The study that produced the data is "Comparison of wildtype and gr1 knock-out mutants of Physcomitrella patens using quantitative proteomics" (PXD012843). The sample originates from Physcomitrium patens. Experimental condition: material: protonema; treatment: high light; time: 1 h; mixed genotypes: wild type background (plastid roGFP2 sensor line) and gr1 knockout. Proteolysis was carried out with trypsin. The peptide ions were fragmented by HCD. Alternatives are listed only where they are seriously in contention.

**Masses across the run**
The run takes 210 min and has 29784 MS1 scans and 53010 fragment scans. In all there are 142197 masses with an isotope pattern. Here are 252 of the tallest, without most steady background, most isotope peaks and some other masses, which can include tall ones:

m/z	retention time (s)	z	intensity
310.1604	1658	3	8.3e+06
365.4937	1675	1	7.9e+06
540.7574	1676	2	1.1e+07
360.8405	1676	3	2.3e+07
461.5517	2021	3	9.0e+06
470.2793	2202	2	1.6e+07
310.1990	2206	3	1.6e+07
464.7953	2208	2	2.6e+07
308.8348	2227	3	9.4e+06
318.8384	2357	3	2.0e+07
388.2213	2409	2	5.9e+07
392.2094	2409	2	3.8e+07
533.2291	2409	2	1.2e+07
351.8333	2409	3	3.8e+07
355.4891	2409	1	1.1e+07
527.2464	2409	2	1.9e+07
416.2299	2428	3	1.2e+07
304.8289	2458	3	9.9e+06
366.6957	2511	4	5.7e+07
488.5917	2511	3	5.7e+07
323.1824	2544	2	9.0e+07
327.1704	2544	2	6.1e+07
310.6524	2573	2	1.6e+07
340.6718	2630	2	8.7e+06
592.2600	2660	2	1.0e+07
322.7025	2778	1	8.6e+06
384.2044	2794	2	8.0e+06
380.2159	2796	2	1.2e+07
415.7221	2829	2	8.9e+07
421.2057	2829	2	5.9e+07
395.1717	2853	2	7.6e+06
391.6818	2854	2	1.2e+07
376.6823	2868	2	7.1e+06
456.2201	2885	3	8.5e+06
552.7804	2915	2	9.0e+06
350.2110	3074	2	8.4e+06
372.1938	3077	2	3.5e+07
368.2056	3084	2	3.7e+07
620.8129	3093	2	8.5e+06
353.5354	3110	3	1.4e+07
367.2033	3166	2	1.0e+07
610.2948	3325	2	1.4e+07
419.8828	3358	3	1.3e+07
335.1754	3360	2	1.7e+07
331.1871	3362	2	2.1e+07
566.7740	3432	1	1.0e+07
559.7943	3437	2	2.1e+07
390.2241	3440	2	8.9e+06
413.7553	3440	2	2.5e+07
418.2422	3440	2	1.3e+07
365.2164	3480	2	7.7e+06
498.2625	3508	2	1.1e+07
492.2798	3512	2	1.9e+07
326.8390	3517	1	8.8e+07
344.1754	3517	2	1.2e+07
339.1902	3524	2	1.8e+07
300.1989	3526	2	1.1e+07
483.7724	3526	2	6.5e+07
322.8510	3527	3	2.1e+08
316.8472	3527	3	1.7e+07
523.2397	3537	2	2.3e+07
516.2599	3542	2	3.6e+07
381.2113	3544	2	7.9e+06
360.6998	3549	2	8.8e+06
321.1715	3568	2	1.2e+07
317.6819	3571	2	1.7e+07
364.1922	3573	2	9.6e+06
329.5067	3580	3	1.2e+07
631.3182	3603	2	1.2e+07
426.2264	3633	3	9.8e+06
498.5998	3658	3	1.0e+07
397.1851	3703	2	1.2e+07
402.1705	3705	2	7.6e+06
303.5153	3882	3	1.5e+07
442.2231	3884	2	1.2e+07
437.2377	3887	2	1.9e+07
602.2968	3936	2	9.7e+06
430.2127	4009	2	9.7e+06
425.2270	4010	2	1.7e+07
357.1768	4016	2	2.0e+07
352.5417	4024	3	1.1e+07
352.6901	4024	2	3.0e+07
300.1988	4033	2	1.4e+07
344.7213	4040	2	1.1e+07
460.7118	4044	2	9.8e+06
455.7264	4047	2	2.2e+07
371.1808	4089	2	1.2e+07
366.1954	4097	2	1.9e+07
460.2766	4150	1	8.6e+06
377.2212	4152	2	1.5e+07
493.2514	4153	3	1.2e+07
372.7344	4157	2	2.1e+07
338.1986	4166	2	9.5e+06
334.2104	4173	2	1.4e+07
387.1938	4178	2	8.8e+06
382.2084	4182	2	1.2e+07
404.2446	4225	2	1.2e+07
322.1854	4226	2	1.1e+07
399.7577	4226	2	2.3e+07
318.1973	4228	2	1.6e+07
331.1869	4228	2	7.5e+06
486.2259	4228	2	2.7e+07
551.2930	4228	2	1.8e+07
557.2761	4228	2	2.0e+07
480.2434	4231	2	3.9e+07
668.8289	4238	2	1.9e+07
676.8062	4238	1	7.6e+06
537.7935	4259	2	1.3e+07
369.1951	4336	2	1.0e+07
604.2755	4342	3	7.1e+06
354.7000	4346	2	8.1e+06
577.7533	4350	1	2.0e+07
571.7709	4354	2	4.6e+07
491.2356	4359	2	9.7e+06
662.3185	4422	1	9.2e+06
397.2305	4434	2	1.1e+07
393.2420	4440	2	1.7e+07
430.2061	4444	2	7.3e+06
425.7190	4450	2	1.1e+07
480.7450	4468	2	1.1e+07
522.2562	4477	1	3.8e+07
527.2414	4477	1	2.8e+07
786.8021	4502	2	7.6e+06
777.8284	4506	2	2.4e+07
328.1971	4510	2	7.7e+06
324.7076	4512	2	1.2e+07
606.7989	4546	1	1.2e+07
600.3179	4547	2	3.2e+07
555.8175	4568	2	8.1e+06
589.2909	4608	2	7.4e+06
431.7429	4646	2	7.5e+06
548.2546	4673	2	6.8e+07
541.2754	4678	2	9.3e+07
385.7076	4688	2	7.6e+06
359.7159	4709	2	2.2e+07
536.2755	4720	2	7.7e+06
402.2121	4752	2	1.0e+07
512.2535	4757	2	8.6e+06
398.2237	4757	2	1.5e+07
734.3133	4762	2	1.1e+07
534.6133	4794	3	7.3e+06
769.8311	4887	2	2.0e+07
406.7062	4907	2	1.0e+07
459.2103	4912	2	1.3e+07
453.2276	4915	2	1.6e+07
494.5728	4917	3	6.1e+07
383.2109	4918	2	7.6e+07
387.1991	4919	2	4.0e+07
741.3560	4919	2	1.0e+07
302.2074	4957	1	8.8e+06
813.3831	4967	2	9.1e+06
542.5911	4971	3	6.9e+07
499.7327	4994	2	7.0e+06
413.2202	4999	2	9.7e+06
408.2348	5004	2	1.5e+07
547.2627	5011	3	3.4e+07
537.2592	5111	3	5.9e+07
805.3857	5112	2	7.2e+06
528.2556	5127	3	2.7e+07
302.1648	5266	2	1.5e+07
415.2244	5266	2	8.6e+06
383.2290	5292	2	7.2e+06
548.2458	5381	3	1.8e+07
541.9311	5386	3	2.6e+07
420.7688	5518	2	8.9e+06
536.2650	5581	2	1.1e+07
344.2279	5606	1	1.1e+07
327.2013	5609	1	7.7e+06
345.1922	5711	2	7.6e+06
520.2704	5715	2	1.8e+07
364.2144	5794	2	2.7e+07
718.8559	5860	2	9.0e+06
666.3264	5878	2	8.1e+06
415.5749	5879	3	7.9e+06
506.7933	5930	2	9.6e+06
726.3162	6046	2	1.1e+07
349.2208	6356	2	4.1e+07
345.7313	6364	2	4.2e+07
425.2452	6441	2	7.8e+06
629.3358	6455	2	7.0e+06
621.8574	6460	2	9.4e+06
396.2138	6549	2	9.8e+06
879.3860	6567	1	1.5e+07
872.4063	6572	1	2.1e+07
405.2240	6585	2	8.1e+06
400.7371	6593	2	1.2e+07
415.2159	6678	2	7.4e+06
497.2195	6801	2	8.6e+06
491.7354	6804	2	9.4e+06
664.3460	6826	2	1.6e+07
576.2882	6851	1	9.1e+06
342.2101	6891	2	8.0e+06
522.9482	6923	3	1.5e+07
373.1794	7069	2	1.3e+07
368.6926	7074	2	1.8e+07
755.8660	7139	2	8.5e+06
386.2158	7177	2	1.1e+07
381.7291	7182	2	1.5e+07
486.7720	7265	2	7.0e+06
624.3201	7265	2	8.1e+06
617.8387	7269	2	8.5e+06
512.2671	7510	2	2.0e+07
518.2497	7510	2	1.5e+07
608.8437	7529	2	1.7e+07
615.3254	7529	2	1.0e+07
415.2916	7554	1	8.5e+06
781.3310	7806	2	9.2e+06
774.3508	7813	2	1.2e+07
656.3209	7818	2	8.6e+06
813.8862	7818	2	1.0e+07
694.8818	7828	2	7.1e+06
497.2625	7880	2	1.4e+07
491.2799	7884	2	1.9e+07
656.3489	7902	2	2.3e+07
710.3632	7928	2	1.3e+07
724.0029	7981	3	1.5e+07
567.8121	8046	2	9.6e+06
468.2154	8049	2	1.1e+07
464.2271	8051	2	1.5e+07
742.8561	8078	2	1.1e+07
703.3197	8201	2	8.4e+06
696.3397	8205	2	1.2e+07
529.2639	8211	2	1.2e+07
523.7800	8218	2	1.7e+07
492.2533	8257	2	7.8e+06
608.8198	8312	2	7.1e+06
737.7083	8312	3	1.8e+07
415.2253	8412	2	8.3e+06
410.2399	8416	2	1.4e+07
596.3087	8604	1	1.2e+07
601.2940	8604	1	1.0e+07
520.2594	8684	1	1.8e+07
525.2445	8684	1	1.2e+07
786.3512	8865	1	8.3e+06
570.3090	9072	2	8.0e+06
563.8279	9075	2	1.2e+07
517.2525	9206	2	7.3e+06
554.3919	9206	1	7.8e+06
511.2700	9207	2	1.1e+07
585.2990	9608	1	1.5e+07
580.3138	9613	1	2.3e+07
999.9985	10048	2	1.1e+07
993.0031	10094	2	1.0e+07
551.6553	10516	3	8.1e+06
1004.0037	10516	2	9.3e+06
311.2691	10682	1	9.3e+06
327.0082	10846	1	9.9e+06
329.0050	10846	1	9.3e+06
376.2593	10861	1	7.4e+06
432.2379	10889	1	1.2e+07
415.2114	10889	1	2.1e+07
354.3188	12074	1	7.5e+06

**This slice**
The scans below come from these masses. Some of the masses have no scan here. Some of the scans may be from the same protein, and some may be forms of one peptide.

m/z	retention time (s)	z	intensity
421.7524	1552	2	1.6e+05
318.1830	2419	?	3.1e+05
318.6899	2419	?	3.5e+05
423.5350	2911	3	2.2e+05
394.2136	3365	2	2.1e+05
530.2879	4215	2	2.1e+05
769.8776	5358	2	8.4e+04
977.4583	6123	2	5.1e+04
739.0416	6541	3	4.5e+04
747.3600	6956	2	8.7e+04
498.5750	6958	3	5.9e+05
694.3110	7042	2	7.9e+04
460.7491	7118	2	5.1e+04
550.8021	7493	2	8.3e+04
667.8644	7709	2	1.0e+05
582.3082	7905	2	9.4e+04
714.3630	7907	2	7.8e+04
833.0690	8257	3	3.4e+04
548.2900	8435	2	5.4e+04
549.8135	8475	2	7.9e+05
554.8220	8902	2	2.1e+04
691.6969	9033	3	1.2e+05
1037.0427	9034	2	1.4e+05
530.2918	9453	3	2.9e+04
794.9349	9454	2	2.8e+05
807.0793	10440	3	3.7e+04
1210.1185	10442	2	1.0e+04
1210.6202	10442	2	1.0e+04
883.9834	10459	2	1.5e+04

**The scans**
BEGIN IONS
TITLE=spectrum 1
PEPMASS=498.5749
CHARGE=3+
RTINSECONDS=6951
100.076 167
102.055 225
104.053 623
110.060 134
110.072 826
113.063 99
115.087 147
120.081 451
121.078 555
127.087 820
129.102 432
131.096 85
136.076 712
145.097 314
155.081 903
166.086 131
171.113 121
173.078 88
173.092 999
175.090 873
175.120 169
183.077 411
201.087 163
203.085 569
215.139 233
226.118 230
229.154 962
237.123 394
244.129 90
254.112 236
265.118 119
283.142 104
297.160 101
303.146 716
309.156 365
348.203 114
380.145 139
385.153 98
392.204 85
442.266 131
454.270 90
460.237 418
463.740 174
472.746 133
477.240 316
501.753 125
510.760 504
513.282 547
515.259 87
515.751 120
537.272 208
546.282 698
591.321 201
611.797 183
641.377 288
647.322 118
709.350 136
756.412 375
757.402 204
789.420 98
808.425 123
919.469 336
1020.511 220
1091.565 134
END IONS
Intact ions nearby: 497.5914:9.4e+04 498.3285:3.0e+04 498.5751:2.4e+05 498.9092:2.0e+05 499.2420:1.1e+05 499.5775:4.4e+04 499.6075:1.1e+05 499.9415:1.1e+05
Peak assignments:
166.086 → y1
303.146 → y2
513.282 → y4
641.377 → y5
756.412 → y6
919.469 → y7
460.237 → y7^2
1020.511 → y8
510.760 → y8^2
1091.565 → y9
546.282 → y9^2
611.797 → y10^2
647.322 → y11^2
201.087 → b2
501.753 → y8-H2O^2
537.272 → y9-H2O^2
183.077 → b2-H2O
254.112 → b3-H2O
385.153 → b4-H2O
102.055 → a1
173.092 → a2
244.129 → a3
175.090 → internal AM-CO
203.085 → internal AM
237.123 → internal TY-CO
265.118 → internal TY
348.203 → internal PIH
380.145 → internal TYD
104.053 → imm. M
110.072 → imm. H
120.081 → imm. F
136.076 → imm. Y
Rank 1: EAAMATYDKPIHF - near certain
Protein: Dihydrolipoyl dehydrogenase (LOC112294508, A9SNH9)

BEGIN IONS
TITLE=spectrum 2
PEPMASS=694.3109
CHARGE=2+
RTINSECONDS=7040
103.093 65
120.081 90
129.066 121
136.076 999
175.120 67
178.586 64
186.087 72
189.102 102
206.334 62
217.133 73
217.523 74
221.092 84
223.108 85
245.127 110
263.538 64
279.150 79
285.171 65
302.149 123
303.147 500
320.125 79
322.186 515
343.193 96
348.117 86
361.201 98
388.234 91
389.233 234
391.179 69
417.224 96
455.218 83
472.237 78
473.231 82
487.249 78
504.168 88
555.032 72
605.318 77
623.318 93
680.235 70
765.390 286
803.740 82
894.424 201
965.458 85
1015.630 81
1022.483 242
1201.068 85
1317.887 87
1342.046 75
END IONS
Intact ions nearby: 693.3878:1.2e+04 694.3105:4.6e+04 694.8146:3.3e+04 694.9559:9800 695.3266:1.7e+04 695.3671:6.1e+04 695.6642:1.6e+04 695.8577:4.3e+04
Peak assignments:
175.120 → y1
322.186 → y2
623.318 → y5
765.390 → y7
894.424 → y8
965.458 → y9
1022.483 → y10
348.117 → b3-H2O
129.066 → internal GA
221.092 → internal YG
120.081 → imm. F
136.076 → imm. Y
Rank 1: DSYGAEAASVDFR - near certain
Protein: Serpin domain-containing protein (LOC112295717, A9U199)

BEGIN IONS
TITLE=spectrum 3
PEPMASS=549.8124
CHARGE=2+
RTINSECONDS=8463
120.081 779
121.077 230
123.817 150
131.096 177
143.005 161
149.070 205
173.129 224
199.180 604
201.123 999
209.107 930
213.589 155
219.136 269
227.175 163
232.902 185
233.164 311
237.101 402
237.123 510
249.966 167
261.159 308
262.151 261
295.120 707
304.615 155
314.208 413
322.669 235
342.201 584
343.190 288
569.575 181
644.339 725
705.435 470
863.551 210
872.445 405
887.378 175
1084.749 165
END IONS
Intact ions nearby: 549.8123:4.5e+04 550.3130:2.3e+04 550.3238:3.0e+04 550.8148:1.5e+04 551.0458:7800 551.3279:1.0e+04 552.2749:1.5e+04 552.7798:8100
Peak assignments:
262.151 → y2
644.339 → y6
322.669 → y6^2
872.445 → y8
227.175 → b2
342.201 → b3
199.180 → a2
314.208 → a3
Rank 1: LIDLPGIDSR - likely / LIDLPGLDSR - long shot
Protein: a variant or close relative of dynamin GTPase (LOC112295339, A0A2K1J1S6)

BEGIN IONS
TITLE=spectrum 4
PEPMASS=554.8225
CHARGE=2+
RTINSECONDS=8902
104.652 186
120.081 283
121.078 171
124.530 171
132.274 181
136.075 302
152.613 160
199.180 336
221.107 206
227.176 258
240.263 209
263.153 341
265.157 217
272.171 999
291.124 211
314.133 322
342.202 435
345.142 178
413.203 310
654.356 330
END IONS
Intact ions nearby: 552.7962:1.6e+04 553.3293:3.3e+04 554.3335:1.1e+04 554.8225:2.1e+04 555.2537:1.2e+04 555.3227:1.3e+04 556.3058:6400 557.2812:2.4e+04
Peak assignments:
272.171 → y2
654.356 → y6
227.176 → b2
342.202 → b3
199.180 → a2
Rank 1: LIDLPGLDPR - very likely
Protein: dynamin GTPase (LOC112295339, A0A2K1J1S6)

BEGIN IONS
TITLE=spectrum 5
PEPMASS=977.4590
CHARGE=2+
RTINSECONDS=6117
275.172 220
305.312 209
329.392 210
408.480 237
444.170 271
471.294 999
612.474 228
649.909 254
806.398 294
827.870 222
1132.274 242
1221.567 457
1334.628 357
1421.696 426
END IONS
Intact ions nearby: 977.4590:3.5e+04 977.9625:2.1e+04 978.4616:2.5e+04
Peak assignments:
275.172 → y2
471.294 → y4
806.398 → y7
1221.567 → y11
1421.696 → y13
444.170 → b5-H2O
Rank 1: ESSGTASLADTQYGDPVQK - very likely
Protein: SnRK1-interacting protein 1 (LOC112284072, A0A7I4EX09)

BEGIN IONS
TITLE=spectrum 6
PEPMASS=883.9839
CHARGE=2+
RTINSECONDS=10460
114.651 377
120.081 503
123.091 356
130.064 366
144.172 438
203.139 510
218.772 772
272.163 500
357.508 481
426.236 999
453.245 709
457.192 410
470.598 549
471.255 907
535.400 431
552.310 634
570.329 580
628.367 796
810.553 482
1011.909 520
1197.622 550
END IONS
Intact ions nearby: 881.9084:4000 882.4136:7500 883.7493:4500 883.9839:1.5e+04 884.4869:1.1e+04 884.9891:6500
Peak assignments:
203.139 → y2
628.367 → y6
1197.622 → y11
471.255 → b6
570.329 → b7
453.245 → b6-H2O
552.310 → b7-H2O
426.236 → internal PSLQ
Rank 1: AGATAVVPETLEPSLQLA - toss-up
Protein: RCK N-terminal domain-containing protein (LOC112288568, A0A2K1JTR1), if the peptide is right

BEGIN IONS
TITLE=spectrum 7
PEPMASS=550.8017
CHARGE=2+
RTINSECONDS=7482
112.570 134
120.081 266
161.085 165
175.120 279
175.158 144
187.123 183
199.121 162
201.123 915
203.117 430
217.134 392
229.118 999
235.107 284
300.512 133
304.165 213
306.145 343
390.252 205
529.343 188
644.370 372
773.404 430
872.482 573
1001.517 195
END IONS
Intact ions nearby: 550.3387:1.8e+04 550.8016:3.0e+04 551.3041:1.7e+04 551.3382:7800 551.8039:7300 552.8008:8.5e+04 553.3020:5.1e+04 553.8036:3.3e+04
Peak assignments:
175.120 → y1
529.343 → y4
644.370 → y5
773.404 → y6
872.482 → y7
1001.517 → y8
229.118 → b2
201.123 → a2
Rank 1: VEVEDILQR - near certain
Protein: RCK N-terminal domain-containing protein (LOC112288568, A0A2K1JTR1)

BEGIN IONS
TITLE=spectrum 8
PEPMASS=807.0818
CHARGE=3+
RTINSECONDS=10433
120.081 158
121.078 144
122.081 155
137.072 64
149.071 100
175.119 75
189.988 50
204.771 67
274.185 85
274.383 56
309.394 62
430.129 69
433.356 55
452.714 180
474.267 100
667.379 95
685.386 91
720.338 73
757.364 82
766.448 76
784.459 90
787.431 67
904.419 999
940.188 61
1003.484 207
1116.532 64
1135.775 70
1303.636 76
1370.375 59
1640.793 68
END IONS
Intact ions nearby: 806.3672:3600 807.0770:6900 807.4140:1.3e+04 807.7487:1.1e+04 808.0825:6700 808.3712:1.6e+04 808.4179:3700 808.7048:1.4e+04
Peak assignments:
175.119 → y1
274.185 → y2
474.267 → y4
720.338 → y6
904.419 → y8
452.714 → y8^2
1003.484 → y9
685.386 → b7
784.459 → b8
1303.636 → b13
1116.532 → y21-NH3^2
667.379 → b7-H2O
766.448 → b8-H2O
120.081 → imm. F
Rank 1: LGSQVTVVEFGDAIVPSMDAEVR - very likely
Protein: Dihydrolipoyl dehydrogenase (LOC112294508, A9SNH9)

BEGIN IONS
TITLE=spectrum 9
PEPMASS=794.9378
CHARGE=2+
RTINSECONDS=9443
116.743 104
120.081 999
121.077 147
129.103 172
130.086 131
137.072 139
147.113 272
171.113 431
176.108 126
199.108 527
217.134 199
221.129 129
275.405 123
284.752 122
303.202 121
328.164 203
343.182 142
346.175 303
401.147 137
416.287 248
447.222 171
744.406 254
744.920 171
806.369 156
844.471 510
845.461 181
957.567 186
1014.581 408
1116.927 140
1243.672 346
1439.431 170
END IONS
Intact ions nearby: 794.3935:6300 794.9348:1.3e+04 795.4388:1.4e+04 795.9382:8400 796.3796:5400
Peak assignments:
147.113 → y1
303.202 → y3
416.287 → y4
844.471 → y8
957.567 → y9
1014.581 → y10
744.406 → y14^2
199.108 → b2
346.175 → b3
447.222 → b4
129.103 → y1-H2O
130.086 → y1-NH3
328.164 → b3-H2O
171.113 → a2
120.081 → imm. F
Rank 1: TPFTQGLGLEELGVK - near certain
Protein: Dihydrolipoyl dehydrogenase (LOC112294508, A9SNH9)

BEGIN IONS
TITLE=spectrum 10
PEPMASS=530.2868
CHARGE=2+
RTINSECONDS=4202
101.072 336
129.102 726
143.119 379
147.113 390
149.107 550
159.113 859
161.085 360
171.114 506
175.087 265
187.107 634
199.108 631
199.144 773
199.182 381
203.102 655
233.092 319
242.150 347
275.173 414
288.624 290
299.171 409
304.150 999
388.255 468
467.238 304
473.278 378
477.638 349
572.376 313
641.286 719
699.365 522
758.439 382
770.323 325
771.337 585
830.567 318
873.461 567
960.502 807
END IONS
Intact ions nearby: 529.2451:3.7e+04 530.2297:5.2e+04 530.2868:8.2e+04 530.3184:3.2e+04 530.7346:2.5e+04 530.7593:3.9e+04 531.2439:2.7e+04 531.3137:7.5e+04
Peak assignments:
147.113 → y1
275.173 → y2
388.255 → y3
572.376 → y5
758.439 → y7
873.461 → y8
960.502 → y9
187.107 → b2
129.102 → y1-H2O
159.113 → a2
101.072 → imm. Q
Rank 1: VSDGEIALQK - near certain
Protein: RCK N-terminal domain-containing protein (LOC112288568, A0A2K1JTR1)

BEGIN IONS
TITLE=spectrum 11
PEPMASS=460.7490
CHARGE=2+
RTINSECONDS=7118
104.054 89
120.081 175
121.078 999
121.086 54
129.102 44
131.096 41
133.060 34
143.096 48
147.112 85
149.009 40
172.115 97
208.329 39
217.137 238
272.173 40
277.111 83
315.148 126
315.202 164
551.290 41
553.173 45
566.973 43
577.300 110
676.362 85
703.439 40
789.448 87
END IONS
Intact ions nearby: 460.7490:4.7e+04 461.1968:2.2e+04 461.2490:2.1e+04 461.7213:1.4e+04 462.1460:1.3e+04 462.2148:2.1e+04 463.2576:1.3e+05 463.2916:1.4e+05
Peak assignments:
147.112 → y1
315.202 → y3
577.300 → y5
676.362 → y6
789.448 → y7
129.102 → y1-H2O
217.137 → a2
104.054 → imm. M
120.081 → imm. F
Rank 1: MLVFDPAK - near certain
Protein: Mitogen-activated protein kinase 4a (MPK4a, A9T142)

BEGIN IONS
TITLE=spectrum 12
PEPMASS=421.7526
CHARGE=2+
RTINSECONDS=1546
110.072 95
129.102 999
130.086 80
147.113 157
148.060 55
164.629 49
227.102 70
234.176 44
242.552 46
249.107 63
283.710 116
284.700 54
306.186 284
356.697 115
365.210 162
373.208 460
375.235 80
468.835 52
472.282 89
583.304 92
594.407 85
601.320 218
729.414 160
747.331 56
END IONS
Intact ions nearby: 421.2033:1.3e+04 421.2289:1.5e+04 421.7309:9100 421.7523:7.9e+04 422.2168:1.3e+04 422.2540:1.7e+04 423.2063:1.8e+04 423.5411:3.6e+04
Peak assignments:
147.113 → y1
373.208 → y3
472.282 → y4
601.320 → y5
729.414 → y6
365.210 → y6^2
129.102 → y1-H2O
130.086 → y1-NH3
583.304 → y5-H2O
356.697 → y6-NH3^2
227.102 → internal PE
Rank 1: LKEVPEK - very likely
Protein: Dihydrolipoyl dehydrogenase (LOC112294508, A9SNH9)

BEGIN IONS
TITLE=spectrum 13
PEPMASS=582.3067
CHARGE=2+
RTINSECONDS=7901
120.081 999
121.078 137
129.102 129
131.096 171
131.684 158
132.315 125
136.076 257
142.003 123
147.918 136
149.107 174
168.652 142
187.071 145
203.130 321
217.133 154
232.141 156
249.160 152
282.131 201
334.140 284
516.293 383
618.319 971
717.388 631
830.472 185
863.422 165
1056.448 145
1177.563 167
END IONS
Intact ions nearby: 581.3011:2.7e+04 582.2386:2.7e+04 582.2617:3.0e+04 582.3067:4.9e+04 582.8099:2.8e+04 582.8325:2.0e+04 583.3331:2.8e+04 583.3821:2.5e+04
Peak assignments:
232.141 → y2
618.319 → y6
717.388 → y7
830.472 → y8
187.071 → b2
334.140 → b3
120.081 → imm. F
Rank 1: EGFLVGSIEGR - near certain
Protein: Uncharacterized protein (LOC112295459, A9RWT4)

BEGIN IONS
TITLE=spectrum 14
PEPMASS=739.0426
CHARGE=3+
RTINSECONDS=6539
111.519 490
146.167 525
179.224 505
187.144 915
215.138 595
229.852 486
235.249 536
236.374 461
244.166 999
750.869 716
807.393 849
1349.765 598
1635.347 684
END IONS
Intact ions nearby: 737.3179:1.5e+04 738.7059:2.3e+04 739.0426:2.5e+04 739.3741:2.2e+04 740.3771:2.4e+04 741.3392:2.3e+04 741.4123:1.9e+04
Peak assignments:
244.166 → y2
807.393 → y7
750.869 → y14^2
215.138 → b2
187.144 → a2
Rank 1: ITQSGQVAGIESHVPSYSEPK with an M+1 precursor - toss-up
Protein: Sec16 Sec23-binding domain-containing protein (LOC112283956, A0A2K1LA85), if the peptide is right

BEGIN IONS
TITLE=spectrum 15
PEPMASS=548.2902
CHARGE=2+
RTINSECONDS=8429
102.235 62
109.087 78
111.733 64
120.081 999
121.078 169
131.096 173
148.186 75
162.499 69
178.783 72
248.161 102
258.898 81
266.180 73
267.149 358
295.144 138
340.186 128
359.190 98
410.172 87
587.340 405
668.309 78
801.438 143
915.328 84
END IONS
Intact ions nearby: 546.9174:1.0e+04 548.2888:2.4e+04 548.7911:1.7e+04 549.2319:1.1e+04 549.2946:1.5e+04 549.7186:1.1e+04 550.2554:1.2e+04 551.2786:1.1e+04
Peak assignments:
248.161 → y2
587.340 → y5
801.438 → y7
295.144 → b2
410.172 → b3
359.190 → y3-H2O
267.149 → a2
340.186 → internal PLE
120.081 → imm. F
Rank 1: FFDVPLETK - near certain
Protein: Fe2OG dioxygenase domain-containing protein (LOC112294501, A0A2K1J306)

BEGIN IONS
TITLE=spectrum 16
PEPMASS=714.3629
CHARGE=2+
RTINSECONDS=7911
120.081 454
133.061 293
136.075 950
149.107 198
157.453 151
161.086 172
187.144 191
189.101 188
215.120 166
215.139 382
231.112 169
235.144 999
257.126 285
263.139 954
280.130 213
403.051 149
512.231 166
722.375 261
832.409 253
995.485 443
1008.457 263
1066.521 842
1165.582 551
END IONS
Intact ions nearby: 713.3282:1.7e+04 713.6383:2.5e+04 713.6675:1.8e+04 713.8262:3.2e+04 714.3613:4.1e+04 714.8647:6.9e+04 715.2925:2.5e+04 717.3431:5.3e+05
Peak assignments:
722.375 → y6
995.485 → y9
1066.521 → y10
1165.582 → y11
263.139 → b2
235.144 → a2
120.081 → imm. F
136.075 → imm. Y
Rank 1: YVVAGTDFEVTAR - very likely
Protein: Mitogen-activated protein kinase 4a (MPK4a, A9T142)

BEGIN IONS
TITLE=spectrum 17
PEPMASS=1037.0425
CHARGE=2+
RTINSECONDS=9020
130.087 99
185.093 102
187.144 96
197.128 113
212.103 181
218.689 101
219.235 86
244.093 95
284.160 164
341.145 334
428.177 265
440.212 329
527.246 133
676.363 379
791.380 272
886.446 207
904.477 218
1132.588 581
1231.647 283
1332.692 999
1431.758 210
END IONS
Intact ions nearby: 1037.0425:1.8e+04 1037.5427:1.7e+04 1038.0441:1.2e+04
Peak assignments:
676.363 → y7
791.380 → y8
904.477 → y9
1132.588 → y11
1231.647 → y12
1332.692 → y13
1431.758 → y14
886.446 → y17^2
130.087 → y1-NH3
197.128 → b2-H2O
284.160 → b3-H2O
187.144 → a2
185.093 → internal SP
212.103 → internal PN
244.093 → internal NE
341.145 → internal PNE
428.177 → internal SPNE
440.212 → internal PNEV
Rank 1: ITSPNEVTVDLLDGGSQTVK - very likely
Protein: Dihydrolipoyl dehydrogenase (LOC112294508, A9SNH9)

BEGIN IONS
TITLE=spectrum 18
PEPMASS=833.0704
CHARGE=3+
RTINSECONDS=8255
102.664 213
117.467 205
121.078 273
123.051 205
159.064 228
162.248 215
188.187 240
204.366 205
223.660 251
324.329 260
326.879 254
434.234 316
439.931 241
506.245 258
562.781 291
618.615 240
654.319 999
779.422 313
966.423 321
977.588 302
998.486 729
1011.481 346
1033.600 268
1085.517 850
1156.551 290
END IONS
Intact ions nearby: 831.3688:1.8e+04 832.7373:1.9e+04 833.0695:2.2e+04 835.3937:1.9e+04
Peak assignments:
434.234 → y4
654.319 → y6
998.486 → y10
1085.517 → y11
1156.551 → y12
1011.481 → b9
506.245 → b9^2
562.781 → b10^2
Rank 1: SNHLSELTELSEASGSSLGYGTTR with an M+1 precursor - very likely
Protein: RCK N-terminal domain-containing protein (LOC112288568, A0A2K1JTR1)

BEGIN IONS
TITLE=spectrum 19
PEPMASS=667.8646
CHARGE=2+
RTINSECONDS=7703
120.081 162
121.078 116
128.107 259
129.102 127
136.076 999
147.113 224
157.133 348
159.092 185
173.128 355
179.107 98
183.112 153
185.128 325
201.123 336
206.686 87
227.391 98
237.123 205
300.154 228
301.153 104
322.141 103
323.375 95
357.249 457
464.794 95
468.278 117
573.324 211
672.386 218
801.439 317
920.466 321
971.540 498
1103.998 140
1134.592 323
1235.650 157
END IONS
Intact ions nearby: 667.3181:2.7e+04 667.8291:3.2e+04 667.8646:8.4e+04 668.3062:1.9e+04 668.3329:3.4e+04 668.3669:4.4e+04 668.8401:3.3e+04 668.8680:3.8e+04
Peak assignments:
147.113 → y1
357.249 → y3
573.324 → y5
672.386 → y6
801.439 → y7
971.540 → y9
1235.650 → y11
201.123 → b2
129.102 → y1-H2O
468.278 → y4-H2O
183.112 → b2-H2O
173.128 → a2
300.154 → internal GLE
322.141 → internal TYG
136.076 → imm. Y
Rank 1: VTYGLEVSEPLK - near certain
Protein: Serpin domain-containing protein (LOC112295717, A9U199)

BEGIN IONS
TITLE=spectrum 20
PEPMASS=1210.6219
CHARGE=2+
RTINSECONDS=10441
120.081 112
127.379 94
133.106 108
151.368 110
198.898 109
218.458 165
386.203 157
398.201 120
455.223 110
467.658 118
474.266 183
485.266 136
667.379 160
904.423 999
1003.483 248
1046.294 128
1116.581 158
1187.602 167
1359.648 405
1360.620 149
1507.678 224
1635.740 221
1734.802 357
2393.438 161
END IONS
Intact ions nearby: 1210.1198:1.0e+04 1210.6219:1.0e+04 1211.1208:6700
Peak assignments:
474.266 → y4
904.423 → y8
1003.483 → y9
1116.581 → y10
1187.602 → y11
1359.648 → y13
1635.740 → y15
1734.802 → y16
386.203 → b4
485.266 → b5
667.379 → b7-H2O
120.081 → imm. F
Rank 1: LGSQVTVVEFGDAIVPSMDAEVR with an M+1 precursor - very likely
Protein: Dihydrolipoyl dehydrogenase (LOC112294508, A9SNH9)

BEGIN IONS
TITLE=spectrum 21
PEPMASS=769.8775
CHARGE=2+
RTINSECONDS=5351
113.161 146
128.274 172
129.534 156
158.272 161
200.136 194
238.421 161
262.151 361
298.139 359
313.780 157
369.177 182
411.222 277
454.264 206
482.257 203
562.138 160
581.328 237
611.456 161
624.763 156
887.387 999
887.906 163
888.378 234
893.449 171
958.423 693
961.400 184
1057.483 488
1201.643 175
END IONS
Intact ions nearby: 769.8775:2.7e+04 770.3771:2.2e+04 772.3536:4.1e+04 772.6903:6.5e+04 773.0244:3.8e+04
Peak assignments:
262.151 → y2
887.387 → y9
958.423 → y10
1057.483 → y11
369.177 → b4
482.257 → b5
581.328 → b6
454.264 → a5
298.139 → internal PAE
411.222 → internal PAEL
Rank 1: APAELVAPDGGSPDSR - very likely
Protein: DUF3700 domain-containing protein (LOC112290009, A0A2K1L939)

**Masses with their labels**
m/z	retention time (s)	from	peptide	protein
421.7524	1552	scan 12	LKEVPEK	Dihydrolipoyl dehydrogenase (A9SNH9)
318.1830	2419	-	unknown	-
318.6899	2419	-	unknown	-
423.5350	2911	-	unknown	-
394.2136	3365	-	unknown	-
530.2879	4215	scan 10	VSDGEIALQK	RCK N-terminal domain-containing protein (A0A2K1JTR1)
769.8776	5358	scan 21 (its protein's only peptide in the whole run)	APAELVAPDGGSPDSR	DUF3700 domain-containing protein (A0A2K1L939) (rests on one peptide)
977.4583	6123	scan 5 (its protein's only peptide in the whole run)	ESSGTASLADTQYGDPVQK	SnRK1-interacting protein 1 (A0A7I4EX09) (rests on one peptide)
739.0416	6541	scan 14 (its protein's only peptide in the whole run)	ITQSGQVAGIESHVPSYSEPK with an M+1 precursor (uncertain)	Sec16 Sec23-binding domain-containing protein (A0A2K1LA85), if the peptide is right (rests on one peptide)
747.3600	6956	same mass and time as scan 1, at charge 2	EAAMATYDKPIHF	Dihydrolipoyl dehydrogenase (A9SNH9)
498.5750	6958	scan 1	EAAMATYDKPIHF	Dihydrolipoyl dehydrogenase (A9SNH9)
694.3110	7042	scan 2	DSYGAEAASVDFR	Serpin domain-containing protein (A9U199)
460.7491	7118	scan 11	MLVFDPAK	MPK4a
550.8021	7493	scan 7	VEVEDILQR	RCK N-terminal domain-containing protein (A0A2K1JTR1)
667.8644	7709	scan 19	VTYGLEVSEPLK	Serpin domain-containing protein (A9U199)
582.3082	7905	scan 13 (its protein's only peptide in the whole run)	EGFLVGSIEGR	Uncharacterized protein (A9RWT4) (rests on one peptide)
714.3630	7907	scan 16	YVVAGTDFEVTAR	MPK4a
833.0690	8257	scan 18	SNHLSELTELSEASGSSLGYGTTR with an M+1 precursor	RCK N-terminal domain-containing protein (A0A2K1JTR1)
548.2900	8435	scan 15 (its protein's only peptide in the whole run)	FFDVPLETK	Fe2OG dioxygenase domain-containing protein (A0A2K1J306) (rests on one peptide)
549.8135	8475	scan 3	LIDLPGIDSR (I or L uncertain)	a variant or close relative of dynamin GTPase (A0A2K1J1S6)
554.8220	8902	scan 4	LIDLPGLDPR	dynamin GTPase (A0A2K1J1S6)
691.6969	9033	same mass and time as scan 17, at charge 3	ITSPNEVTVDLLDGGSQTVK	Dihydrolipoyl dehydrogenase (A9SNH9)
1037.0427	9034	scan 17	ITSPNEVTVDLLDGGSQTVK	Dihydrolipoyl dehydrogenase (A9SNH9)
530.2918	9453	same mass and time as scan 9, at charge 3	TPFTQGLGLEELGVK	Dihydrolipoyl dehydrogenase (A9SNH9)
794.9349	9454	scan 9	TPFTQGLGLEELGVK	Dihydrolipoyl dehydrogenase (A9SNH9)
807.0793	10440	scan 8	LGSQVTVVEFGDAIVPSMDAEVR	Dihydrolipoyl dehydrogenase (A9SNH9)
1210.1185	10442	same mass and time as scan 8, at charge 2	LGSQVTVVEFGDAIVPSMDAEVR	Dihydrolipoyl dehydrogenase (A9SNH9)
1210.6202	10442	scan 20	LGSQVTVVEFGDAIVPSMDAEVR with an M+1 precursor	Dihydrolipoyl dehydrogenase (A9SNH9)
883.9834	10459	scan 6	AGATAVVPETLEPSLQLA (uncertain)	RCK N-terminal domain-containing protein (A0A2K1JTR1), if the peptide is right

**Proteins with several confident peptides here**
- Scans 1, 8, 9, 12, 17 and 20: 5 peptides of Dihydrolipoyl dehydrogenase (LOC112294508, A9SNH9). These scans cover residues 153-172, 206-212, 232-254, 311-325 and 491-503 of its 503 residues.
- Scans 2 and 19: 2 peptides of Serpin domain-containing protein (LOC112295717, A9U199). These scans cover residues 113-125 and 280-291 of its 389 residues.
- Scans 3 and 4: 2 peptides of dynamin GTPase (LOC112295339, A0A2K1J1S6) or of its close relatives.
- Scans 7, 10 and 18: 3 peptides of RCK N-terminal domain-containing protein (LOC112288568, A0A2K1JTR1). These scans cover residues 201-209, 378-387 and 1172-1195 of its 1226 residues. Scan 6 may belong here too.
- Scans 11 and 16: 2 peptides of Mitogen-activated protein kinase 4a (MPK4a, A9T142). These scans cover residues 25-37 and 305-312 of its 375 residues.